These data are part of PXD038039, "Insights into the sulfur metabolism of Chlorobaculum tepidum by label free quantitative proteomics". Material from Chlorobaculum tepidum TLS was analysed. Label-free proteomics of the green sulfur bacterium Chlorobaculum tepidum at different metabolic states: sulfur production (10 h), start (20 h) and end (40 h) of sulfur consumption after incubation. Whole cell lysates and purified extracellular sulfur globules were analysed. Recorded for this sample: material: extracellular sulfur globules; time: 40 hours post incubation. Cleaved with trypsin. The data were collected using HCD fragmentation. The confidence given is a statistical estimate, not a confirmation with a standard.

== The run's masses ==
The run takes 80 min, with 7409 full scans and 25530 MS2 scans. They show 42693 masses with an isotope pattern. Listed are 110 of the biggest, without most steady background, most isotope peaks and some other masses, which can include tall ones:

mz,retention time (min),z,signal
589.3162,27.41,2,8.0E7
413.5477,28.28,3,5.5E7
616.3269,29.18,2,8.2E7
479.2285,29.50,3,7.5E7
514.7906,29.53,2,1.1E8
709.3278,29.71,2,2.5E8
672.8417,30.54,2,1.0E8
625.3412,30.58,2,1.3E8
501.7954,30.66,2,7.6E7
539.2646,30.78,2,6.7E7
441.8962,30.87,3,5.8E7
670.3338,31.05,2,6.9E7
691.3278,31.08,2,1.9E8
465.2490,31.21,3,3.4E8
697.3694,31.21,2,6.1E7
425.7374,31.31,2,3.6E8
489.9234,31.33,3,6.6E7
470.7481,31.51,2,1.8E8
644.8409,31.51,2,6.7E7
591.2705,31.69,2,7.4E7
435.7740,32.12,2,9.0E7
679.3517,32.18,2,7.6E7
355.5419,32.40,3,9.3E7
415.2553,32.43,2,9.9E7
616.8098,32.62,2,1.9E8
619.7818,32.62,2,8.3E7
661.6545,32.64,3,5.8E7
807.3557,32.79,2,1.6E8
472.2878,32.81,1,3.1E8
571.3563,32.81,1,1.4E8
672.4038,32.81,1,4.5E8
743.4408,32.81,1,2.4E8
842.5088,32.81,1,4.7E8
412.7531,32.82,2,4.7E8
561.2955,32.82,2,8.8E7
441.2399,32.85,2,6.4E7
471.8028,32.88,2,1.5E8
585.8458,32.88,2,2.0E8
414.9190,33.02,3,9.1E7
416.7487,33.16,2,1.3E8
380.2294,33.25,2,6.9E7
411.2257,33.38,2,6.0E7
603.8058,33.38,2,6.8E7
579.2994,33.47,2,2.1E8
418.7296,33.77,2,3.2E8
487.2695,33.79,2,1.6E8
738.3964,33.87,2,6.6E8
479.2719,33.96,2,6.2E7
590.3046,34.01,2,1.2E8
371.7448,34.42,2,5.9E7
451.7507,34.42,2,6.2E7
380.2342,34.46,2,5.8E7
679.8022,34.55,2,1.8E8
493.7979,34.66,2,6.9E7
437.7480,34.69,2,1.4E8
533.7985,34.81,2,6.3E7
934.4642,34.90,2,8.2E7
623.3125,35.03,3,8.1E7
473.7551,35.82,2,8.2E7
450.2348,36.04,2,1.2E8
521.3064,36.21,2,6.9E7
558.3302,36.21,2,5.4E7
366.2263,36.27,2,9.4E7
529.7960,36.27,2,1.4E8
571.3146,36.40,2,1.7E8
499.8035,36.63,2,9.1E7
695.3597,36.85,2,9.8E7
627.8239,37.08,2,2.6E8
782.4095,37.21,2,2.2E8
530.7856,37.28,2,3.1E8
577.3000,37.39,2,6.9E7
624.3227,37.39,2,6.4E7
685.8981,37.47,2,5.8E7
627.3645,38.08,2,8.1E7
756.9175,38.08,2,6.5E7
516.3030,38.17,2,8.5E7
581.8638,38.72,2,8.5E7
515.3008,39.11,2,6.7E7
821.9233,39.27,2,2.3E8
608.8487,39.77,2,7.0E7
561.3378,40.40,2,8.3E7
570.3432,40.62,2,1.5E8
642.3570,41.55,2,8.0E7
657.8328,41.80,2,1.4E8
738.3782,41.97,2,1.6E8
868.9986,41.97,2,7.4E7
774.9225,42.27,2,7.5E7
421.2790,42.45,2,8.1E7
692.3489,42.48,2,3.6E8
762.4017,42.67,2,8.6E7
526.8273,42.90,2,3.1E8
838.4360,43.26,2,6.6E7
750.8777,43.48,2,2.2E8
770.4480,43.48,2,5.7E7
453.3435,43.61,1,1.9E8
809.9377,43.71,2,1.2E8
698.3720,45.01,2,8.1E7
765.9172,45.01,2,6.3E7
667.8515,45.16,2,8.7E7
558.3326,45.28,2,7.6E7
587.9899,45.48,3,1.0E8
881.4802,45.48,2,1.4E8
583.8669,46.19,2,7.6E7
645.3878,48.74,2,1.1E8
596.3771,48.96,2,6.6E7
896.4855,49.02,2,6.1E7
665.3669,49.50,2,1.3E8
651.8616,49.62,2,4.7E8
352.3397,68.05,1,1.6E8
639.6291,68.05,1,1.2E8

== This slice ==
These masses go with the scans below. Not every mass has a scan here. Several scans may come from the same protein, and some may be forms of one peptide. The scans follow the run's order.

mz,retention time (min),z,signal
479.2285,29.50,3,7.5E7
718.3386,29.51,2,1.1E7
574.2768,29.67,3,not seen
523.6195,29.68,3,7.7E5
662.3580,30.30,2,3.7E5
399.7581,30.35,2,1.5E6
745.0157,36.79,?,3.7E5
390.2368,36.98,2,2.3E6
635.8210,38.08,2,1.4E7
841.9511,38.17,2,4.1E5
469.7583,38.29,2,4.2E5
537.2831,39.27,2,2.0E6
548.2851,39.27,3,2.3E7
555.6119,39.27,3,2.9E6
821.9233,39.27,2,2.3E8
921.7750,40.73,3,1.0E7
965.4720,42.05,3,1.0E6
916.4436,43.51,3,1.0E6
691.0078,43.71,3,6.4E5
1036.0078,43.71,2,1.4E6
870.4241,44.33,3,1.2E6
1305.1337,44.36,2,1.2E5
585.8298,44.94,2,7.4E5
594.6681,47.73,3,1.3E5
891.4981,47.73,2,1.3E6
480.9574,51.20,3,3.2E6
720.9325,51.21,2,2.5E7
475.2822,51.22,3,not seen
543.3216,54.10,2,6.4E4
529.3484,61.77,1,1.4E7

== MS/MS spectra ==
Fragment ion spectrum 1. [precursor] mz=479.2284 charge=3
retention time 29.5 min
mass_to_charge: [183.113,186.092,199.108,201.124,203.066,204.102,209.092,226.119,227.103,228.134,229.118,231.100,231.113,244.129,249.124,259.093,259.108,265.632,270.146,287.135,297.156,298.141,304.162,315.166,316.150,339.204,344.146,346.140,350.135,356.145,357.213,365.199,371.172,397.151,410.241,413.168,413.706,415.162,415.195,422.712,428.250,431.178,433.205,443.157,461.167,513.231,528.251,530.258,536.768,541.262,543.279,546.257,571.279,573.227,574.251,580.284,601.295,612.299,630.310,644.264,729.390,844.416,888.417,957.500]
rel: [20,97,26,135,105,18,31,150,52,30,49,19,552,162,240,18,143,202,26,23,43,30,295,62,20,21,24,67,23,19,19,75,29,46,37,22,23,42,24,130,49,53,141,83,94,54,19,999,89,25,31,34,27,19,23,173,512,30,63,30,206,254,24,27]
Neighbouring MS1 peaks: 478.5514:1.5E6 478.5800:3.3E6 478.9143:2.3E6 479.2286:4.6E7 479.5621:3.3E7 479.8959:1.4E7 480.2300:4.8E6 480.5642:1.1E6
Hits: {"EFSDIDKAPEER": 0.99}
From: Elongation factor Tu (tuf, Q8KAH0)
Explained peaks: 199.11 -> int. PE-CO | 201.12 -> int. DI-CO | 203.07 -> int. SD | 209.09 -> int. PE-H2O | 227.10 -> int. PE | 229.12 -> int. DI | 231.10 -> int. EE-CO | 244.13 -> int. DK | 249.12 -> a2 | 259.09 -> int. EE | 259.11 -> b2-H2O | 265.63 -> y4(2+) | 287.14 -> y2-NH3 | 298.14 -> int. APE | 304.16 -> y2 | 315.17 -> int. DKA | 316.15 -> int. SDI | 344.15 -> int. DID | 346.14 -> b3-H2O | 350.14 -> int. FSD | 356.15 -> int. PEE | 357.21 -> int. IDK | 365.20 -> y6(2+) | 413.71 -> y7-H2O(2+) | 415.20 -> y3-H2O | 422.71 -> y7(2+) | 428.25 -> int. IDKA | 431.18 -> int. SDID | 433.21 -> y3 | 461.17 -> b4-H2O | 513.23 -> y4-NH3 | 528.25 -> y9-NH3(2+) | 530.26 -> y4 | 536.77 -> y9(2+) | 571.28 -> y10-H2O(2+) | 574.25 -> b5-H2O | 580.28 -> y10(2+) | 601.30 -> y5 | 729.39 -> y6 | 844.42 -> y7 | 888.42 -> b8-H2O | 957.50 -> y8

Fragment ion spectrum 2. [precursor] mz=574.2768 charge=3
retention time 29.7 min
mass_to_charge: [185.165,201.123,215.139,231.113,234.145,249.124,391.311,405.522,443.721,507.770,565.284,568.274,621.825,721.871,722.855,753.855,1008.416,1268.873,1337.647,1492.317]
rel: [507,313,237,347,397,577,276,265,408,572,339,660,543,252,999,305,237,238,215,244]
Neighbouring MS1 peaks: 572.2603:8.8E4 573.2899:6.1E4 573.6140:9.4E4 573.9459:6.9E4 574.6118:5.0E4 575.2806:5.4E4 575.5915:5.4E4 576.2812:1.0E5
Against scan 1, the neutral mass is about 285.15 Da heavier. Moved by the same mass, divided by the ion's charge: scan 1's y6(2+) to 507.77 (y8(2+) here), y7(2+) to 565.28 (y9(2+) here), y10(2+) to 722.86 (y12(2+) here).
Hits: {"EFSDIDKAPEERER": 0.90}
From: Elongation factor Tu (tuf, Q8KAH0)
Explained peaks: 249.12 -> a2 | 443.72 -> y7(2+) | 507.77 -> y8(2+) | 565.28 -> y9(2+) | 568.27 -> prec-H2O(3+) | 621.83 -> y10(2+) | 722.86 -> y12(2+)

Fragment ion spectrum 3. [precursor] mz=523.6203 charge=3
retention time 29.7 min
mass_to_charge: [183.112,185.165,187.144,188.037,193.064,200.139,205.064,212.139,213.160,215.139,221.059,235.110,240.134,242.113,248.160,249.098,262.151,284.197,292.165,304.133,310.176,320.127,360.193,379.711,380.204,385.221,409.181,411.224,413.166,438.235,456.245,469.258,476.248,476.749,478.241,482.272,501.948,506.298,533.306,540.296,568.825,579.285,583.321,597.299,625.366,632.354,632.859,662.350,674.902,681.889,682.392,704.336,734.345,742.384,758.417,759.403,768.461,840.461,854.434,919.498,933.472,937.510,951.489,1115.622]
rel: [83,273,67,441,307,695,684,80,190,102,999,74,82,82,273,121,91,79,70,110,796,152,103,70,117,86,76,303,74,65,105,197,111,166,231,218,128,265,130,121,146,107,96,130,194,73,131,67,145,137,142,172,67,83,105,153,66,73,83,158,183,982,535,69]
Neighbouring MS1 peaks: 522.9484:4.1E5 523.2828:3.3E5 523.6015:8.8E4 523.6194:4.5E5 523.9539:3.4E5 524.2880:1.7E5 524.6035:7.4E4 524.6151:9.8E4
Hits: {"GM(diox)VIAKPGSITPHTK": 0.90}
From: Elongation factor Tu (tuf, Q8KAH0)
Explained peaks: 193.06 -> a2 | 221.06 -> b2 | 242.11 -> int. PGS | 248.16 -> y2 | 284.20 -> int. VIA | 292.17 -> y5(2+) | 320.13 -> b3 | 385.22 -> y3 | 456.25 -> int. PGSIT | 469.26 -> y9(2+) | 482.27 -> y4 | 533.31 -> y10(2+) | 568.83 -> y11(2+) | 583.32 -> y5 | 625.37 -> y12(2+) | 674.90 -> y13(2+) | 840.46 -> y8 | 919.50 -> y9-H2O | 937.51 -> y9

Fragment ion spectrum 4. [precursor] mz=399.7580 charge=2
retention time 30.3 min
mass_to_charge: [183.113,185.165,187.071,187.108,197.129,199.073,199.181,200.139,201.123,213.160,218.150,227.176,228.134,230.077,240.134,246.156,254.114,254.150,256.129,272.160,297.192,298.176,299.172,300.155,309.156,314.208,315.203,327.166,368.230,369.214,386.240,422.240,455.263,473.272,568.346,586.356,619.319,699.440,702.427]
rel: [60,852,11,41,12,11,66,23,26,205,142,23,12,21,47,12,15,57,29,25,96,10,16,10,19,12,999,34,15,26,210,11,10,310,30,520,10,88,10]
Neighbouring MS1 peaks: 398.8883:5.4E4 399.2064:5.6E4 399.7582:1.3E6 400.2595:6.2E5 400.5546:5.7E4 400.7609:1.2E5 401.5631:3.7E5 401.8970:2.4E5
Hits: {"VIISAPAK": 0.99}
From: Glyceraldehyde-3-phosphate dehydrogenase (gapA, Q8KCE2)
Explained peaks: 185.17 -> a2 | 199.18 -> int. II-CO | 200.14 -> y2-H2O | 201.12 -> y2-NH3 | 213.16 -> b2 | 218.15 -> y2 | 227.18 -> int. II | 228.13 -> y5-H2O(2+) | 240.13 -> int. APA | 254.15 -> int. ISA-H2O | 256.13 -> int. SAP | 272.16 -> int. ISA | 297.19 -> y3-H2O | 298.18 -> y3-NH3 | 314.21 -> int. IIS | 315.20 -> y3 | 327.17 -> int. SAPA | 368.23 -> y4-H2O | 369.21 -> y4-NH3 | 386.24 -> y4 | 455.26 -> y5-H2O | 473.27 -> y5 | 568.35 -> y6-H2O | 586.36 -> y6 | 699.44 -> y7

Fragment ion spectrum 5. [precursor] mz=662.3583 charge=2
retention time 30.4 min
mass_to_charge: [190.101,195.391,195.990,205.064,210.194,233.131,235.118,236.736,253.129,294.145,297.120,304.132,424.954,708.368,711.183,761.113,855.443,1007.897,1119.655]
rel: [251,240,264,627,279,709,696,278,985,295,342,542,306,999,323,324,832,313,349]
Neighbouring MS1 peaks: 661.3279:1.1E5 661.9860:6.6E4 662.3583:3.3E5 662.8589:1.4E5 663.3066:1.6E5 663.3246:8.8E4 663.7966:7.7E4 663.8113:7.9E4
Hits: {"GM(ox)VIAKPGSITPH": 0.60, "something else": 0.40}
From: Elongation factor Tu (tuf, Q8KAH0), if the peptide is right
Explained peaks: 205.06 -> b2 | 235.12 -> y2-H2O | 253.13 -> y2 | 304.13 -> b3 | 708.37 -> y7 | 1119.66 -> y11

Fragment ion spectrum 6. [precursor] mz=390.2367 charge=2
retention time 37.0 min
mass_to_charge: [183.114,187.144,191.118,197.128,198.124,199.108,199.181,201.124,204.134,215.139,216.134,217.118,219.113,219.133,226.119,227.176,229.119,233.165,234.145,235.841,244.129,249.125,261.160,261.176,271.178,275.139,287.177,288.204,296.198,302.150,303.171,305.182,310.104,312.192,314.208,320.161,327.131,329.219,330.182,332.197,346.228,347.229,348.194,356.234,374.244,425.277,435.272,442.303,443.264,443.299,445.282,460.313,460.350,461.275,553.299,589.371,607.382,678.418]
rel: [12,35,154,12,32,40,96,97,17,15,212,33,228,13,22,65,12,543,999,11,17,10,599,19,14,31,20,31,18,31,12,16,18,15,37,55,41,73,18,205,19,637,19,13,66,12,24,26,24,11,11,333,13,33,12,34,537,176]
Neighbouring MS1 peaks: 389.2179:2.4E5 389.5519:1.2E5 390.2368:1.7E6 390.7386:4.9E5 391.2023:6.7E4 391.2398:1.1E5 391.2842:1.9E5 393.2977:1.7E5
Hits: {"TAFLLSK": 0.99}
From: RNA polymerase sigma factor (CT0278, Q8KFP4)
Explained peaks: 183.11 -> int. LS-H2O | 191.12 -> int. AF-CO | 199.18 -> int. LL-CO | 201.12 -> int. LS | 216.13 -> y2-H2O | 217.12 -> y2-NH3 | 219.11 -> int. AF | 227.18 -> int. LL | 233.17 -> int. FL-CO | 234.15 -> y2 | 261.16 -> int. FL | 296.20 -> int. LLS-H2O | 302.15 -> b3-H2O | 314.21 -> int. LLS | 320.16 -> b3 | 329.22 -> y3-H2O | 332.20 -> int. AFL | 347.23 -> y3 | 374.24 -> int. FLL | 442.30 -> y4-H2O | 445.28 -> int. AFLL | 460.31 -> y4 | 461.28 -> int. FLLS | 589.37 -> y5-H2O | 607.38 -> y5 | 678.42 -> y6

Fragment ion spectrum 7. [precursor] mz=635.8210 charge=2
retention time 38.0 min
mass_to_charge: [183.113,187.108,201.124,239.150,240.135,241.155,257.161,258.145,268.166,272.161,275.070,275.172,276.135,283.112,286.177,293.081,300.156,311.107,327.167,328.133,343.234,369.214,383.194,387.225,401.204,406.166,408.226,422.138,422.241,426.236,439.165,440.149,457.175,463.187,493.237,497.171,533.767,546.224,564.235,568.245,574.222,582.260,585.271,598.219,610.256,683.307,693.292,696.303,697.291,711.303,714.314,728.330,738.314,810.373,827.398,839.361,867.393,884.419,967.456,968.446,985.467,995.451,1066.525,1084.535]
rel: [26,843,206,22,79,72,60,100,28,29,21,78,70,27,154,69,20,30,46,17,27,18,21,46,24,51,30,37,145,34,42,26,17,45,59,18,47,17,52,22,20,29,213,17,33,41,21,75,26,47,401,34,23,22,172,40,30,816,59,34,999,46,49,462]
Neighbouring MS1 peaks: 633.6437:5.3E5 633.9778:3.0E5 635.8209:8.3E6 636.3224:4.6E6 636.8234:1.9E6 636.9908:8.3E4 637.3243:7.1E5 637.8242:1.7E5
Hits: {"SVVTGIEM(diox)FQK": 0.90}
From: Elongation factor Tu (tuf, Q8KAH0)
Explained peaks: 183.11 -> int. VT-H2O | 187.11 -> b2 | 201.12 -> int. VT | 257.16 -> y2-H2O | 258.15 -> y2-NH3 | 268.17 -> b3-H2O | 272.16 -> int. TGI | 275.07 -> int. EM(diox)-H2O | 275.17 -> y2 | 276.14 -> int. FQ | 283.11 -> int. M(diox)F-CO | 286.18 -> b3 | 293.08 -> int. EM(diox) | 300.16 -> int. GIE | 311.11 -> int. M(diox)F | 369.21 -> b4-H2O | 387.23 -> b4 | 401.20 -> int. TGIE | 406.17 -> int. IEM(diox) | 422.14 -> int. EM(diox)F-H2O | 422.24 -> y3 | 426.24 -> b5-H2O | 439.17 -> int. M(diox)FQ | 440.15 -> int. EM(diox)F | 463.19 -> int. GIEM(diox) | 493.24 -> y8(2+) | 533.77 -> y9-H2O(2+) | 568.25 -> y4-NH3 | 585.27 -> y4 | 696.30 -> y5-H2O | 697.29 -> y5-NH3 | 714.31 -> y5 | 810.37 -> y6-NH3 | 827.40 -> y6 | 867.39 -> y7-NH3 | 884.42 -> y7 | 967.46 -> y8-H2O | 968.45 -> y8-NH3 | 985.47 -> y8 | 1066.53 -> y9-H2O | 1084.54 -> y9

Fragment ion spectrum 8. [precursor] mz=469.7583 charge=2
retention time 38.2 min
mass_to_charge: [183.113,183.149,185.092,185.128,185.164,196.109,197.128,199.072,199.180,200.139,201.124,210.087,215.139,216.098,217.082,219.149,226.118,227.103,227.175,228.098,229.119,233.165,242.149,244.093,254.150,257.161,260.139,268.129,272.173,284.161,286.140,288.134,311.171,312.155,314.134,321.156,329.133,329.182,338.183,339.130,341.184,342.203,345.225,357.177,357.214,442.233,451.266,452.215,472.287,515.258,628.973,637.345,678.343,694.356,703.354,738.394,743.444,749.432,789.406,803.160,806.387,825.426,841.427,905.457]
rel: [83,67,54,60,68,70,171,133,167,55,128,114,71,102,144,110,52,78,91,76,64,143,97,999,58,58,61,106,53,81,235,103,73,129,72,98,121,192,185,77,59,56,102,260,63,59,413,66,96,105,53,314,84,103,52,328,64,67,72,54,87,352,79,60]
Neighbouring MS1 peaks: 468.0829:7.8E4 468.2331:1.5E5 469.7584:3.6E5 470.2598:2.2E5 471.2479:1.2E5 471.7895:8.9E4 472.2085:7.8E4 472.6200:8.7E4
Hits: {"LSTWIYR": 0.99}
From: RNA polymerase sigma factor (CT0278, Q8KFP4)
Explained peaks: 183.11 -> b2-H2O | 201.12 -> b2 | 284.16 -> b3-H2O | 321.16 -> y2-NH3 | 338.18 -> y2 | 451.27 -> y3 | 637.35 -> y4 | 738.39 -> y5 | 825.43 -> y6

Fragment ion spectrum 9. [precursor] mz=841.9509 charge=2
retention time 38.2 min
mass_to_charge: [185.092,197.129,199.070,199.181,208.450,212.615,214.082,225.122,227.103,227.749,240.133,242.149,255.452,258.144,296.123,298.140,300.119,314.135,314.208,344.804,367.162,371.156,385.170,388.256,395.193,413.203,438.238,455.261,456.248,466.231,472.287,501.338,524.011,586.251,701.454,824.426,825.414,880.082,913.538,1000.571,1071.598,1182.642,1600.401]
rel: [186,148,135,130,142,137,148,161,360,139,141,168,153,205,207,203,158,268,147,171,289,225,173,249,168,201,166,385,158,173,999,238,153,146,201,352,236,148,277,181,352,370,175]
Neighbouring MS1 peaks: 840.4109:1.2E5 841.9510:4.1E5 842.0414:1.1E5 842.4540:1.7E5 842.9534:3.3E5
Hits: {"APESVQASPDSLILQK": 0.99}
From: SPOR domain-containing protein (CT1827, Q8KBG0)
Explained peaks: 258.14 -> y2-NH3 | 296.12 -> int. PES-H2O | 298.14 -> b3 | 300.12 -> int. SPD | 314.14 -> int. PES | 314.21 -> int. SLI | 367.16 -> b4-H2O | 371.16 -> int. ASPD | 385.17 -> b4 | 388.26 -> y3 | 413.20 -> int. PESV | 466.23 -> b5-H2O | 501.34 -> y4 | 701.45 -> y6 | 913.54 -> y8 | 1000.57 -> y9 | 1071.60 -> y10 | 1182.64 -> y11-NH3

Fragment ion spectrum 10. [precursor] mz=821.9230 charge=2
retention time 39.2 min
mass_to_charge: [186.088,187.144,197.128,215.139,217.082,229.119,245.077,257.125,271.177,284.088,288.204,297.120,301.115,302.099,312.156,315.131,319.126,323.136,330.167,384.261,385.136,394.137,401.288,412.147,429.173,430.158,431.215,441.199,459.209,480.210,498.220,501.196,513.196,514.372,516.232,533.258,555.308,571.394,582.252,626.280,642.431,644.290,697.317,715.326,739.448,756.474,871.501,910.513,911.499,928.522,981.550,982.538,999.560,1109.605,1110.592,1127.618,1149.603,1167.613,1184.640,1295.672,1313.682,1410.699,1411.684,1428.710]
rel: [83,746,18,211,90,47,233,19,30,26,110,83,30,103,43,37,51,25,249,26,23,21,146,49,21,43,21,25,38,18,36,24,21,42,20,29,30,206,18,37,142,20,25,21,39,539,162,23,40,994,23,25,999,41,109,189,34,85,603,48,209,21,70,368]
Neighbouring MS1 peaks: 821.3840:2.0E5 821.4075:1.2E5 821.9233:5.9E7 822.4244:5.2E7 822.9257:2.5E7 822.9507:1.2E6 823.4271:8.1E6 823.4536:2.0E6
Hits: {"TLDEGQAGDNAGLLLR": 0.99}
From: Elongation factor Tu (tuf, Q8KAH0)
Explained peaks: 186.09 -> int. GQ | 187.14 -> a2 | 197.13 -> b2-H2O | 215.14 -> b2 | 217.08 -> int. DE-CO | 229.12 -> int. LD | 245.08 -> int. DE | 257.13 -> int. GQA | 271.18 -> y2-NH3 | 284.09 -> int. DEG-H2O | 288.20 -> y2 | 297.12 -> int. EGQ-H2O | 301.12 -> int. DNA | 302.10 -> int. DEG | 312.16 -> b3-H2O | 315.13 -> int. EGQ | 330.17 -> b3 | 384.26 -> y3-NH3 | 401.29 -> y3 | 430.16 -> int. DEGQ | 431.22 -> a4 | 441.20 -> b4-H2O | 459.21 -> b4 | 498.22 -> b5-H2O | 514.37 -> y4 | 516.23 -> b5 | 555.31 -> y11-H2O(2+) | 571.39 -> y5 | 626.28 -> b6-H2O | 642.43 -> y6 | 644.29 -> b6 | 697.32 -> b7-H2O | 715.33 -> b7 | 739.45 -> y7-NH3 | 756.47 -> y7 | 871.50 -> y8 | 910.51 -> y9-H2O | 911.50 -> y9-NH3 | 928.52 -> y9 | 981.55 -> y10-H2O | 982.54 -> y10-NH3 | 999.56 -> y10 | 1109.61 -> y11-H2O | 1110.59 -> y11-NH3 | 1127.62 -> y11 | 1167.61 -> y12-NH3 | 1184.64 -> y12 | 1295.67 -> y13-H2O | 1313.68 -> y13 | 1410.70 -> y14-H2O | 1411.68 -> y14-NH3 | 1428.71 -> y14

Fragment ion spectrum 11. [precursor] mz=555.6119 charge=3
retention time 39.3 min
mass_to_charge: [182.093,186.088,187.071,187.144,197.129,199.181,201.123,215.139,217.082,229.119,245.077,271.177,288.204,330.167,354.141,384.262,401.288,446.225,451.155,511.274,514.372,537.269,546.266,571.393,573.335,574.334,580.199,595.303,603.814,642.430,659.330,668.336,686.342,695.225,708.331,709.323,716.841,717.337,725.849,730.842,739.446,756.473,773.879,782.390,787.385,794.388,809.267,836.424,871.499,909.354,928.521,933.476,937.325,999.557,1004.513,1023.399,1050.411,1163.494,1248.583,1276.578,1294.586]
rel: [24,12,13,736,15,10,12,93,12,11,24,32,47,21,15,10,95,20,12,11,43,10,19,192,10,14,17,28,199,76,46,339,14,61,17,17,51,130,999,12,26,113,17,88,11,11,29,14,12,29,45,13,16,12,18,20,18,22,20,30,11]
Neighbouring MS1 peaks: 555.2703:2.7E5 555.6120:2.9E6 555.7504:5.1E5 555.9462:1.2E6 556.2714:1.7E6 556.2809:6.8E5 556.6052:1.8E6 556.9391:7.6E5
Hits: no confident match

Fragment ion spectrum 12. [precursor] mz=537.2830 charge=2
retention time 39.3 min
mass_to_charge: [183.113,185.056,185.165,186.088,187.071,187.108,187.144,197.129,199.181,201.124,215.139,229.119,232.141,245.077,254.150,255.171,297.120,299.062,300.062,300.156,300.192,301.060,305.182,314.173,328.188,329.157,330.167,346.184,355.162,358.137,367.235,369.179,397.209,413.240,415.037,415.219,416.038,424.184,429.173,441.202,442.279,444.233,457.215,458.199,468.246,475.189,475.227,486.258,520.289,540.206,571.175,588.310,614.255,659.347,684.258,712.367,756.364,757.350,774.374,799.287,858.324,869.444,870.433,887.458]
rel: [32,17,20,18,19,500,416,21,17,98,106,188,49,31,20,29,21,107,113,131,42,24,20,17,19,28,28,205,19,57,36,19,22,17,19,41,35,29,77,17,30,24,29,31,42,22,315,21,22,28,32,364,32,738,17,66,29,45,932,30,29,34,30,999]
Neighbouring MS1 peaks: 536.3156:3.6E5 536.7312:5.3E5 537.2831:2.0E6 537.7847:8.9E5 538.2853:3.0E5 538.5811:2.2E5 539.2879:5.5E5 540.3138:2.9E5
Hits: {"SVLDALENGR": 0.99}
From: PTS system, IIA component (CT0629, Q8KEQ6)
Explained peaks: 187.07 -> int. DA | 187.11 -> b2 | 201.12 -> int. LD-CO | 229.12 -> int. LD | 232.14 -> y2 | 300.16 -> int. LDA | 300.19 -> b3 | 314.17 -> int. ALE | 328.19 -> int. VLD | 329.16 -> y3-NH3 | 346.18 -> y3 | 397.21 -> b4-H2O | 413.24 -> int. LDAL | 415.22 -> b4 | 444.23 -> y8(2+) | 457.22 -> y4-H2O | 458.20 -> y4-NH3 | 468.25 -> b5-H2O | 475.23 -> y4 | 486.26 -> b5 | 588.31 -> y5 | 659.35 -> y6 | 756.36 -> y7-H2O | 757.35 -> y7-NH3 | 774.37 -> y7 | 869.44 -> y8-H2O | 870.43 -> y8-NH3 | 887.46 -> y8

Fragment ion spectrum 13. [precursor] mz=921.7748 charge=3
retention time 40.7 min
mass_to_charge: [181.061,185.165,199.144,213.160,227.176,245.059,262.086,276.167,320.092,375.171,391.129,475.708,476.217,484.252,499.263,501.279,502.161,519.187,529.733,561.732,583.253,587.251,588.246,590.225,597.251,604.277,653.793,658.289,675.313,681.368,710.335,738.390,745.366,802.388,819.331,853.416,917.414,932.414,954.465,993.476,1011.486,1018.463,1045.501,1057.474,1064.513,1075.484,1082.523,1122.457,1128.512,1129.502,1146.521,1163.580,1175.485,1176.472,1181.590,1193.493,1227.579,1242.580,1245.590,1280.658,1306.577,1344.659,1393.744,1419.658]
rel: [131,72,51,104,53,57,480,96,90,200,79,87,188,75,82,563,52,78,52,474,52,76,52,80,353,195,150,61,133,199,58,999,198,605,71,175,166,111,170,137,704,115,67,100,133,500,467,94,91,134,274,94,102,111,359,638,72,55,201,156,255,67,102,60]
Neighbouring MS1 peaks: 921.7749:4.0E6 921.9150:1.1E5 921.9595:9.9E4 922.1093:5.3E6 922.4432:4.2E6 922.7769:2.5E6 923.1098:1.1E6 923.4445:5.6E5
Hits: {"NMITGAAQM(diox)DGAILVVAGTDGPM(ox)PQTR": 0.55, "NM(diox)ITGAAQMDGAILVVAGTDGPM(ox)PQTR": 0.25, "NM(diox)ITGAAQMDGAILVVAGTDGP(ox)MPQTR": 0.05, "something else": 0.15}
From: Elongation factor Tu (tuf, Q8KAH0)
Explained peaks for the leading candidate: 276.17 -> y2 | 484.25 -> y4-NH3 | 501.28 -> y4 | 529.73 -> y10-NH3(2+) | 681.37 -> y6-CH4SO | 738.39 -> y7-CH4SO | 745.37 -> y6 | 802.39 -> y7 | 853.42 -> y8-CH4SO | 917.41 -> y8 | 954.47 -> y9-CH4SO | 1011.49 -> y10-CH4SO | 1018.46 -> y9 | 1057.47 -> y10-H2O | 1075.48 -> y10 | 1082.52 -> y11-CH4SO | 1122.46 -> b11 | 1128.51 -> y11-H2O | 1129.50 -> y11-NH3 | 1146.52 -> y11 | 1175.49 -> b12-H2O | 1176.47 -> b12-NH3 | 1181.59 -> y12-CH4SO | 1193.49 -> b12 | 1227.58 -> y12-H2O | 1245.59 -> y12 | 1280.66 -> y13-CH4SO | 1306.58 -> b13 | 1344.66 -> y13 | 1393.74 -> y14-CH4SO | 1419.66 -> b14

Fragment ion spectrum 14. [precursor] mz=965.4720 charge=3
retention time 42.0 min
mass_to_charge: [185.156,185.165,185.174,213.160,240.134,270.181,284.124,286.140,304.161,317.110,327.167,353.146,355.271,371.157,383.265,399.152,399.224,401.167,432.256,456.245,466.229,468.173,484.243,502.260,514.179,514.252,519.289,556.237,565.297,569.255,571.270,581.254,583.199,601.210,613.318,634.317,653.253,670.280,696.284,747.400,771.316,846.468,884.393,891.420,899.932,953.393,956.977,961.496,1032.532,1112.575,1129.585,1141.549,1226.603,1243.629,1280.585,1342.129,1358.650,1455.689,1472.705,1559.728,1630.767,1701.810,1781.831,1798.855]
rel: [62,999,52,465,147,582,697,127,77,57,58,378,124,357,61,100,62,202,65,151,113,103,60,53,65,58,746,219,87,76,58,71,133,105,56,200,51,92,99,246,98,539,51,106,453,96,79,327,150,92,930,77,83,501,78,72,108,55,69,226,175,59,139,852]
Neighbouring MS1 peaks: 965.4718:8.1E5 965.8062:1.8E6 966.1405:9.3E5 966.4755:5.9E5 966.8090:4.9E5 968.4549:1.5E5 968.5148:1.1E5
Hits: {"VIGIDDPADSIPAASNDNPADVLDSKER": 0.99}
From: RNA polymerase sigma factor (CT0278, Q8KFP4)
Explained peaks: 185.17 -> a2 | 213.16 -> b2 | 240.13 -> int. PAA | 270.18 -> b3 | 284.12 -> int. DPA | 286.14 -> int. GID | 304.16 -> y2 | 317.11 -> int. SND | 327.17 -> int. PAAS | 355.27 -> a4 | 371.16 -> int. PADS | 383.27 -> b4 | 399.15 -> int. DDPA | 399.22 -> int. IGID | 401.17 -> int. GIDD | 432.26 -> y3 | 484.24 -> int. PADSI | 502.26 -> y4-NH3 | 519.29 -> y4 | 556.24 -> int. PAASND | 565.30 -> y10(2+) | 613.32 -> b6 | 634.32 -> y5 | 747.40 -> y6 | 846.47 -> y7 | 891.42 -> y17-NH3(2+) | 899.93 -> y17(2+) | 961.50 -> y8 | 1032.53 -> y9 | 1129.59 -> y10 | 1141.55 -> y22(2+) | 1226.60 -> y11-NH3 | 1243.63 -> y11 | 1358.65 -> y12 | 1472.71 -> y13 | 1559.73 -> y14 | 1630.77 -> y15 | 1701.81 -> y16 | 1781.83 -> y17-NH3 | 1798.86 -> y17

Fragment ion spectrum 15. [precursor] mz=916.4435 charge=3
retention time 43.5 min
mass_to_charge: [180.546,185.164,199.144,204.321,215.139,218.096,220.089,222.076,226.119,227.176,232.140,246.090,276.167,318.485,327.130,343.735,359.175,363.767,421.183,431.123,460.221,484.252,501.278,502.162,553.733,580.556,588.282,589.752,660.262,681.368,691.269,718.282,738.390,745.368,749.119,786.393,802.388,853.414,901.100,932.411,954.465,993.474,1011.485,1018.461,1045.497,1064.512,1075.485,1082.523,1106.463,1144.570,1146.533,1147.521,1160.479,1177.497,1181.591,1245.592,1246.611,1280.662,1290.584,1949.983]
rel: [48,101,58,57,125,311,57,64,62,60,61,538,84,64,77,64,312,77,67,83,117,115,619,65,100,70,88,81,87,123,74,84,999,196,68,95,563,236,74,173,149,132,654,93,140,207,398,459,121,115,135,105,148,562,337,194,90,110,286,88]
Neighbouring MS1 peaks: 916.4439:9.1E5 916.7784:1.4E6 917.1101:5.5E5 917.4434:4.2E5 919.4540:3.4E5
Hits: {"NMITGAAQM(ox)DGAILVVAGTDGPM(ox)PQTR": 0.99}
From: Elongation factor Tu (tuf, Q8KAH0)
Explained peaks: 199.14 -> int. VV | 215.14 -> int. IT | 218.10 -> a2 | 226.12 -> int. PQ | 227.18 -> int. IL | 246.09 -> b2 | 276.17 -> y2 | 359.18 -> b3 | 460.22 -> b4 | 484.25 -> y4-NH3 | 501.28 -> y4 | 588.28 -> b6 | 681.37 -> y6-CH4SO | 738.39 -> y7-CH4SO | 745.37 -> y6 | 802.39 -> y7 | 853.41 -> y8-CH4SO | 954.47 -> y9-CH4SO | 1011.49 -> y10-CH4SO | 1018.46 -> y9 | 1075.49 -> y10 | 1082.52 -> y11-CH4SO | 1106.46 -> b11 | 1146.53 -> y11 | 1160.48 -> b12-NH3 | 1177.50 -> b12 | 1181.59 -> y12-CH4SO | 1245.59 -> y12 | 1280.66 -> y13-CH4SO | 1290.58 -> b13

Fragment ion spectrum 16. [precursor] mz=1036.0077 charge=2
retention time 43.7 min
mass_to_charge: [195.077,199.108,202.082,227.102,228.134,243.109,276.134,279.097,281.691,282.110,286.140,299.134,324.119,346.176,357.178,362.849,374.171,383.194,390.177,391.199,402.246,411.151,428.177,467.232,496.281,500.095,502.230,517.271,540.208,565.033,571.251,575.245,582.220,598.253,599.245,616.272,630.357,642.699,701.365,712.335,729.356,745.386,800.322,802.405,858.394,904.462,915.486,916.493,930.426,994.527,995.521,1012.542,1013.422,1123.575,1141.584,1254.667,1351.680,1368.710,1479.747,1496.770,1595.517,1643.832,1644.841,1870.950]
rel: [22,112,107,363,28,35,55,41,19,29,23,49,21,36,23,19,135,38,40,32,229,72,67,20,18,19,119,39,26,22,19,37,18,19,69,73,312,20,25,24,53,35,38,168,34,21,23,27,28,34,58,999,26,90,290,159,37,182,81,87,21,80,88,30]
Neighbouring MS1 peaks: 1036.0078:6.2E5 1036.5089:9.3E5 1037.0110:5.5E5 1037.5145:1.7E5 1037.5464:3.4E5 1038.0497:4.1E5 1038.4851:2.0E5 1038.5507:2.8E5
Hits: {"SNPEFQNLEPIGDLDQVR": 0.99}
From: PTS system, IIA component (CT0629, Q8KEQ6)
Explained peaks: 199.11 -> int. PE-CO | 202.08 -> b2 | 227.10 -> int. PE | 228.13 -> int. NL | 243.11 -> int. QN | 276.13 -> int. FQ | 282.11 -> b3-NH3 | 286.14 -> int. IGD | 299.13 -> b3 | 357.18 -> int. NLE | 374.17 -> int. PEF | 383.19 -> int. PIGD | 390.18 -> int. FQN | 402.25 -> y3 | 411.15 -> b4-NH3 | 428.18 -> b4 | 502.23 -> int. PEFQ | 517.27 -> y4 | 575.25 -> b5 | 616.27 -> int. PEFQN | 630.36 -> y5 | 729.36 -> int. PEFQNL | 745.39 -> y6 | 800.32 -> b7-NH3 | 802.41 -> y7 | 915.49 -> y8 | 930.43 -> b8 | 994.53 -> y9-H2O | 995.52 -> y9-NH3 | 1012.54 -> y9 | 1123.58 -> y10-H2O | 1141.58 -> y10 | 1254.67 -> y11 | 1351.68 -> y12-NH3 | 1368.71 -> y12 | 1479.75 -> y13-NH3 | 1496.77 -> y13 | 1643.83 -> y14 | 1644.84 -> y14 13C

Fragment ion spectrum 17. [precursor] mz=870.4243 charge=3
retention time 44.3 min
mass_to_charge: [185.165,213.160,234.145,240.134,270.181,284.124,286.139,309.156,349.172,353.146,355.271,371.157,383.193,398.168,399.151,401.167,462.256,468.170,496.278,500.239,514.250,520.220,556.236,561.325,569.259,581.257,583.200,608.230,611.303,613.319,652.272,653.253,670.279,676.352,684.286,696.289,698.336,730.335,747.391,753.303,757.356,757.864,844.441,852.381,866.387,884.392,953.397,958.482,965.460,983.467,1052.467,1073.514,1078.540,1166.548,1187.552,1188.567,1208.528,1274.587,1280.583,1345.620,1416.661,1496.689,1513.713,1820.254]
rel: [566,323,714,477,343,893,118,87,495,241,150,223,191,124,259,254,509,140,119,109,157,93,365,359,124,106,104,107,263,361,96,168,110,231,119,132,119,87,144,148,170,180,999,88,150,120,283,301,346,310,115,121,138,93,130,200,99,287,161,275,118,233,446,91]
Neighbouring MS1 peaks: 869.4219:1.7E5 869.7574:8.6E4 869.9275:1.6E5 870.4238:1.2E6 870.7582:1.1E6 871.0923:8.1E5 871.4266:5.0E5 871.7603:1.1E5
Relative to scan 14, this peptide measures about 285.14 Da lighter. Shared peaks include that scan's b2, b3 and b6. Moved by the same mass: scan 14's y4 to 234.15 (y2 here), y5 to 349.17 (y3 here), y6 to 462.26 (y4 here), y7 to 561.33 (y5 here), y8 to 676.35 (y6 here).
Hits: {"VIGIDDPADSIPAASNDNPADVLDSK": 0.99}
From: RNA polymerase sigma factor (CT0278, Q8KFP4)
Explained peaks: 185.17 -> a2 | 213.16 -> b2 | 234.15 -> y2 | 240.13 -> int. PAA | 270.18 -> b3 | 284.12 -> int. DPA | 286.14 -> int. GID | 349.17 -> y3 | 371.16 -> int. PADS | 383.19 -> int. PADV | 398.17 -> int. DNPA | 399.15 -> int. DDPA | 401.17 -> int. GIDD | 462.26 -> y4 | 496.28 -> int. PADVL | 556.24 -> int. PAASND | 561.33 -> y5 | 611.30 -> int. PADVLD | 613.32 -> b6 | 676.35 -> y6 | 747.39 -> y7 | 757.36 -> y15(2+) | 757.86 -> y15(2+) 13C | 844.44 -> y8 | 958.48 -> y9 | 965.46 -> b10-H2O | 983.47 -> b10 | 1073.51 -> y10 | 1078.54 -> b11-H2O | 1187.55 -> y11 | 1274.59 -> y12 | 1345.62 -> y13 | 1416.66 -> y14 | 1496.69 -> y15-NH3 | 1513.71 -> y15

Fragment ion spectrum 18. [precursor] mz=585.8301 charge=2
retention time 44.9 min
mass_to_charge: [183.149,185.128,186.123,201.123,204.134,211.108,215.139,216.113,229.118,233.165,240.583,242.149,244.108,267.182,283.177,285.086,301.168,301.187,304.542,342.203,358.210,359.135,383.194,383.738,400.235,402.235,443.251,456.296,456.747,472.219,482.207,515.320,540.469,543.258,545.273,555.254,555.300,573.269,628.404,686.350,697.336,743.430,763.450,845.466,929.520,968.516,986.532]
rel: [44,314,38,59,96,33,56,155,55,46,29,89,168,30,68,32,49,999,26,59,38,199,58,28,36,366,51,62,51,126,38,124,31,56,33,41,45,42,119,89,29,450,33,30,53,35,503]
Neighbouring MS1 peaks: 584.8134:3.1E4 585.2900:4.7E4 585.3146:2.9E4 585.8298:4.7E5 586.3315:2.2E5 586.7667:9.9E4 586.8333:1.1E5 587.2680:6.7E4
Hits: {"ALGWDIITPGK": 0.99}
From: D-alanyl-D-alanine carboxypeptidease, putative (CT0324, Q8KFK2)
Explained peaks: 185.13 -> b2 | 186.12 -> y2-H2O | 201.12 -> int. DI-CO | 204.13 -> y2 | 215.14 -> int. IT | 216.11 -> int. GW-CO | 229.12 -> int. DI | 242.15 -> b3 | 244.11 -> int. GW | 283.18 -> y3-H2O | 301.19 -> y3 | 342.20 -> int. DII | 359.14 -> int. GWD | 402.24 -> y4 | 443.25 -> int. DIIT | 456.75 -> y8-NH3(2+) | 472.22 -> int. LGWD | 515.32 -> y5 | 543.26 -> b5 | 628.40 -> y6 | 743.43 -> y7 | 968.52 -> y9-H2O | 986.53 -> y9

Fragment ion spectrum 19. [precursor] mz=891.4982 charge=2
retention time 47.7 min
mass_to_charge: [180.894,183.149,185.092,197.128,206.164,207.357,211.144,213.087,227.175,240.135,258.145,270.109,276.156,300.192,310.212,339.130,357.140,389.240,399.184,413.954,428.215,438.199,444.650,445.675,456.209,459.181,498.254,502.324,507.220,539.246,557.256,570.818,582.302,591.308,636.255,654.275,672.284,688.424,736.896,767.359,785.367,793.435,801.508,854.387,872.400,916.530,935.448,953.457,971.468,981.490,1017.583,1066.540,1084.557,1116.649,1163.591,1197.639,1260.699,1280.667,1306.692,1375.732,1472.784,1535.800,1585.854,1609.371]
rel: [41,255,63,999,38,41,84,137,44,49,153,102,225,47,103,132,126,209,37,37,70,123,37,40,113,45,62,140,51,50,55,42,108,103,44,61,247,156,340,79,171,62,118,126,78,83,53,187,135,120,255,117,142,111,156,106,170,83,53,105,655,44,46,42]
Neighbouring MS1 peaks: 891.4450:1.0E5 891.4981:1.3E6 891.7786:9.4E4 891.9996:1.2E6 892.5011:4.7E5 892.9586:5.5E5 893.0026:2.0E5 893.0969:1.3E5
Hits: {"VPIPDGSVTDLSVIIEK": 0.99}
From: Glyceraldehyde-3-phosphate dehydrogenase (gapA, Q8KCE2)
Explained peaks: 183.15 -> int. PI-CO | 185.09 -> int. PD-CO | 197.13 -> b2 | 211.14 -> int. PI | 213.09 -> int. PD | 227.18 -> int. II | 258.15 -> y2-H2O | 270.11 -> int. PDG | 276.16 -> y2 | 300.19 -> int. LSV | 310.21 -> b3 | 357.14 -> int. PDGS | 389.24 -> y3 | 456.21 -> int. PDGSV | 502.32 -> y4 | 557.26 -> int. PDGSVT | 688.42 -> y6 | 736.90 -> y14(2+) | 793.44 -> y15(2+) | 801.51 -> y7 | 916.53 -> y8 | 981.49 -> b10 | 1017.58 -> y9 | 1116.65 -> y10 | 1163.59 -> b12-H2O | 1260.70 -> y12 | 1280.67 -> b13 | 1375.73 -> y13 | 1472.78 -> y14 | 1585.85 -> y15

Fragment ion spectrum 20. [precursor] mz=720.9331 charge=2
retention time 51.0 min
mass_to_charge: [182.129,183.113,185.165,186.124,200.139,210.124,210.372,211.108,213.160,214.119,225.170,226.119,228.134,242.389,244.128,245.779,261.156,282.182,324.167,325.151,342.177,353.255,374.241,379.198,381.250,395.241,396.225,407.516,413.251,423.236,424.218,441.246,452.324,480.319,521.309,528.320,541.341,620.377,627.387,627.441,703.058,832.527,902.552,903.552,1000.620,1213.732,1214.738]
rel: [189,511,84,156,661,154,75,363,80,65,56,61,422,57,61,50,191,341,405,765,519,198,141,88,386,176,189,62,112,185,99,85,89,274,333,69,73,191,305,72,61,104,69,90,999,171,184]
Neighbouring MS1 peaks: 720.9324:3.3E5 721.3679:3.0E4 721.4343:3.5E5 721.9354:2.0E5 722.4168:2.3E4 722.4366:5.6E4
Hits: {"QVNVPALVVFLNK": 0.99}
From: Elongation factor Tu (tuf, Q8KAH0)
Explained peaks: 185.17 -> int. LV-CO | 186.12 -> int. VN-CO | 200.14 -> a2 | 210.12 -> b2-H2O | 211.11 -> b2-NH3 | 213.16 -> int. LV | 214.12 -> int. VN | 228.13 -> b2 | 244.13 -> y2-NH3 | 261.16 -> y2 | 282.18 -> int. PAL | 324.17 -> b3-H2O | 325.15 -> b3-NH3 | 342.18 -> b3 | 374.24 -> y3 | 381.25 -> int. VPAL | 413.25 -> a4 | 423.24 -> b4-H2O | 424.22 -> b4-NH3 | 441.25 -> b4 | 480.32 -> int. PALVV | 521.31 -> y4 | 620.38 -> y5 | 627.39 -> int. PALVVF | 832.53 -> y7 | 902.55 -> b9-H2O | 1000.62 -> y9 | 1213.73 -> y11 | 1214.74 -> y11 13C

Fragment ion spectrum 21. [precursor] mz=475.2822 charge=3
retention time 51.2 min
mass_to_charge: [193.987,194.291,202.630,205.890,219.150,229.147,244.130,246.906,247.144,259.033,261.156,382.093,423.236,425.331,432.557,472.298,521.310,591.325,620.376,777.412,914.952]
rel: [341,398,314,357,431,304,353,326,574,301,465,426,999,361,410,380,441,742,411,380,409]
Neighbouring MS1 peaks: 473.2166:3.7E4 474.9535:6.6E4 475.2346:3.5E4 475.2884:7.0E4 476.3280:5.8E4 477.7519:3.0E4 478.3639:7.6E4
Compared with scan 20, the neutral mass is about 17.03 Da lighter. The peaks in common include scan 20's y2, y4 and y5.
Hits: {"(pyro)-QVNVPALVVFLNK": 0.90}
From: Elongation factor Tu (tuf, Q8KAH0)
Explained peaks: 244.13 -> y2-NH3 | 261.16 -> y2 | 521.31 -> y4 | 620.38 -> y5

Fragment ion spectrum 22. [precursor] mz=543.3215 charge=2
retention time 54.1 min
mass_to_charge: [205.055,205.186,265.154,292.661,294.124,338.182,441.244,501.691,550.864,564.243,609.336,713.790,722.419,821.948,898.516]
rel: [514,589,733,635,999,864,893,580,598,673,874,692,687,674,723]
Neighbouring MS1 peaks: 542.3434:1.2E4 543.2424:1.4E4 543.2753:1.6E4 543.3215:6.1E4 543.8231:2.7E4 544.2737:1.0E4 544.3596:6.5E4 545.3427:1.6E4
Hits: {"QVNVPALVVF": 0.90}
From: Elongation factor Tu (tuf, Q8KAH0)
Explained peaks: 265.15 -> y2 | 441.24 -> b4 | 609.34 -> b6 | 722.42 -> b7

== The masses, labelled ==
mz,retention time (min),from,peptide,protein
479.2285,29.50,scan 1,EFSDIDKAPEER,tuf
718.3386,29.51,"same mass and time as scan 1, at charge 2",EFSDIDKAPEER,tuf
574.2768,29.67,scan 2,EFSDIDKAPEERER,tuf
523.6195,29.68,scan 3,GM(diox)VIAKPGSITPHTK,tuf
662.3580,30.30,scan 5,GM(ox)VIAKPGSITPH (uncertain),"tuf, if the peptide is right"
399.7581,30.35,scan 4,VIISAPAK,gapA
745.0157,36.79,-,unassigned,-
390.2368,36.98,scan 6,TAFLLSK,RNA polymerase sigma factor (Q8KFP4)
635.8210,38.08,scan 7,SVVTGIEM(diox)FQK,tuf
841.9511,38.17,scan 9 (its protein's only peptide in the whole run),APESVQASPDSLILQK,SPOR domain-containing protein (Q8KBG0) (rests on one peptide)
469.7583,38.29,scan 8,LSTWIYR,RNA polymerase sigma factor (Q8KFP4)
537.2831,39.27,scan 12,SVLDALENGR,"PTS system, IIA component (Q8KEQ6)"
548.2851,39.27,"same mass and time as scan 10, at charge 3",TLDEGQAGDNAGLLLR,tuf
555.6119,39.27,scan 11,unassigned,-
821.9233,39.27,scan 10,TLDEGQAGDNAGLLLR,tuf
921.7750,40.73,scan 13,NMITGAAQM(diox)DGAILVVAGTDGPM(ox)PQTR (site uncertain),tuf
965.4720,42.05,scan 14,VIGIDDPADSIPAASNDNPADVLDSKER,RNA polymerase sigma factor (Q8KFP4)
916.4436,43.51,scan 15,NMITGAAQM(ox)DGAILVVAGTDGPM(ox)PQTR,tuf
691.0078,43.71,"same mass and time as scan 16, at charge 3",SNPEFQNLEPIGDLDQVR,"PTS system, IIA component (Q8KEQ6)"
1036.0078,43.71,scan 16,SNPEFQNLEPIGDLDQVR,"PTS system, IIA component (Q8KEQ6)"
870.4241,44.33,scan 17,VIGIDDPADSIPAASNDNPADVLDSK,RNA polymerase sigma factor (Q8KFP4)
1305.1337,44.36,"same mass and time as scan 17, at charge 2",VIGIDDPADSIPAASNDNPADVLDSK,RNA polymerase sigma factor (Q8KFP4)
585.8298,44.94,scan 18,ALGWDIITPGK,"D-alanyl-D-alanine carboxypeptidease, putative (Q8KFK2)"
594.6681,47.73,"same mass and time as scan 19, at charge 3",VPIPDGSVTDLSVIIEK,gapA
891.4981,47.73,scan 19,VPIPDGSVTDLSVIIEK,gapA
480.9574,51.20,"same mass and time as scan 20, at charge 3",QVNVPALVVFLNK,tuf
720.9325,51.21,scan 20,QVNVPALVVFLNK,tuf
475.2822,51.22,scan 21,(pyro)-QVNVPALVVFLNK,tuf
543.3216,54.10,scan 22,QVNVPALVVF,tuf
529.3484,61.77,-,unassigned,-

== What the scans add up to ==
- Scans 1, 2, 3, 7, 10, 13, 15, 20, 21 and 22: 8 peptides of Elongation factor Tu (tuf, Q8KAH0). These scans cover residues 46-59, 91-117, 125-137, 253-279 and 289-303 of its 393 residues. Scan 5 may belong here too.
- Scans 4 and 19: 2 peptides of Glyceraldehyde-3-phosphate dehydrogenase (gapA, Q8KCE2). These scans cover residues 118-125 and 235-251 of its 334 residues.
- Scans 6, 8, 14 and 17: 4 peptides of RNA polymerase sigma factor (CT0278, Q8KFP4). These scans cover residues 54-60, 85-112 and 129-135 of its 178 residues.
- Scans 12 and 16: 2 peptides of PTS system, IIA component (CT0629, Q8KEQ6). These scans cover residues 4-13 and 127-144 of its 271 residues.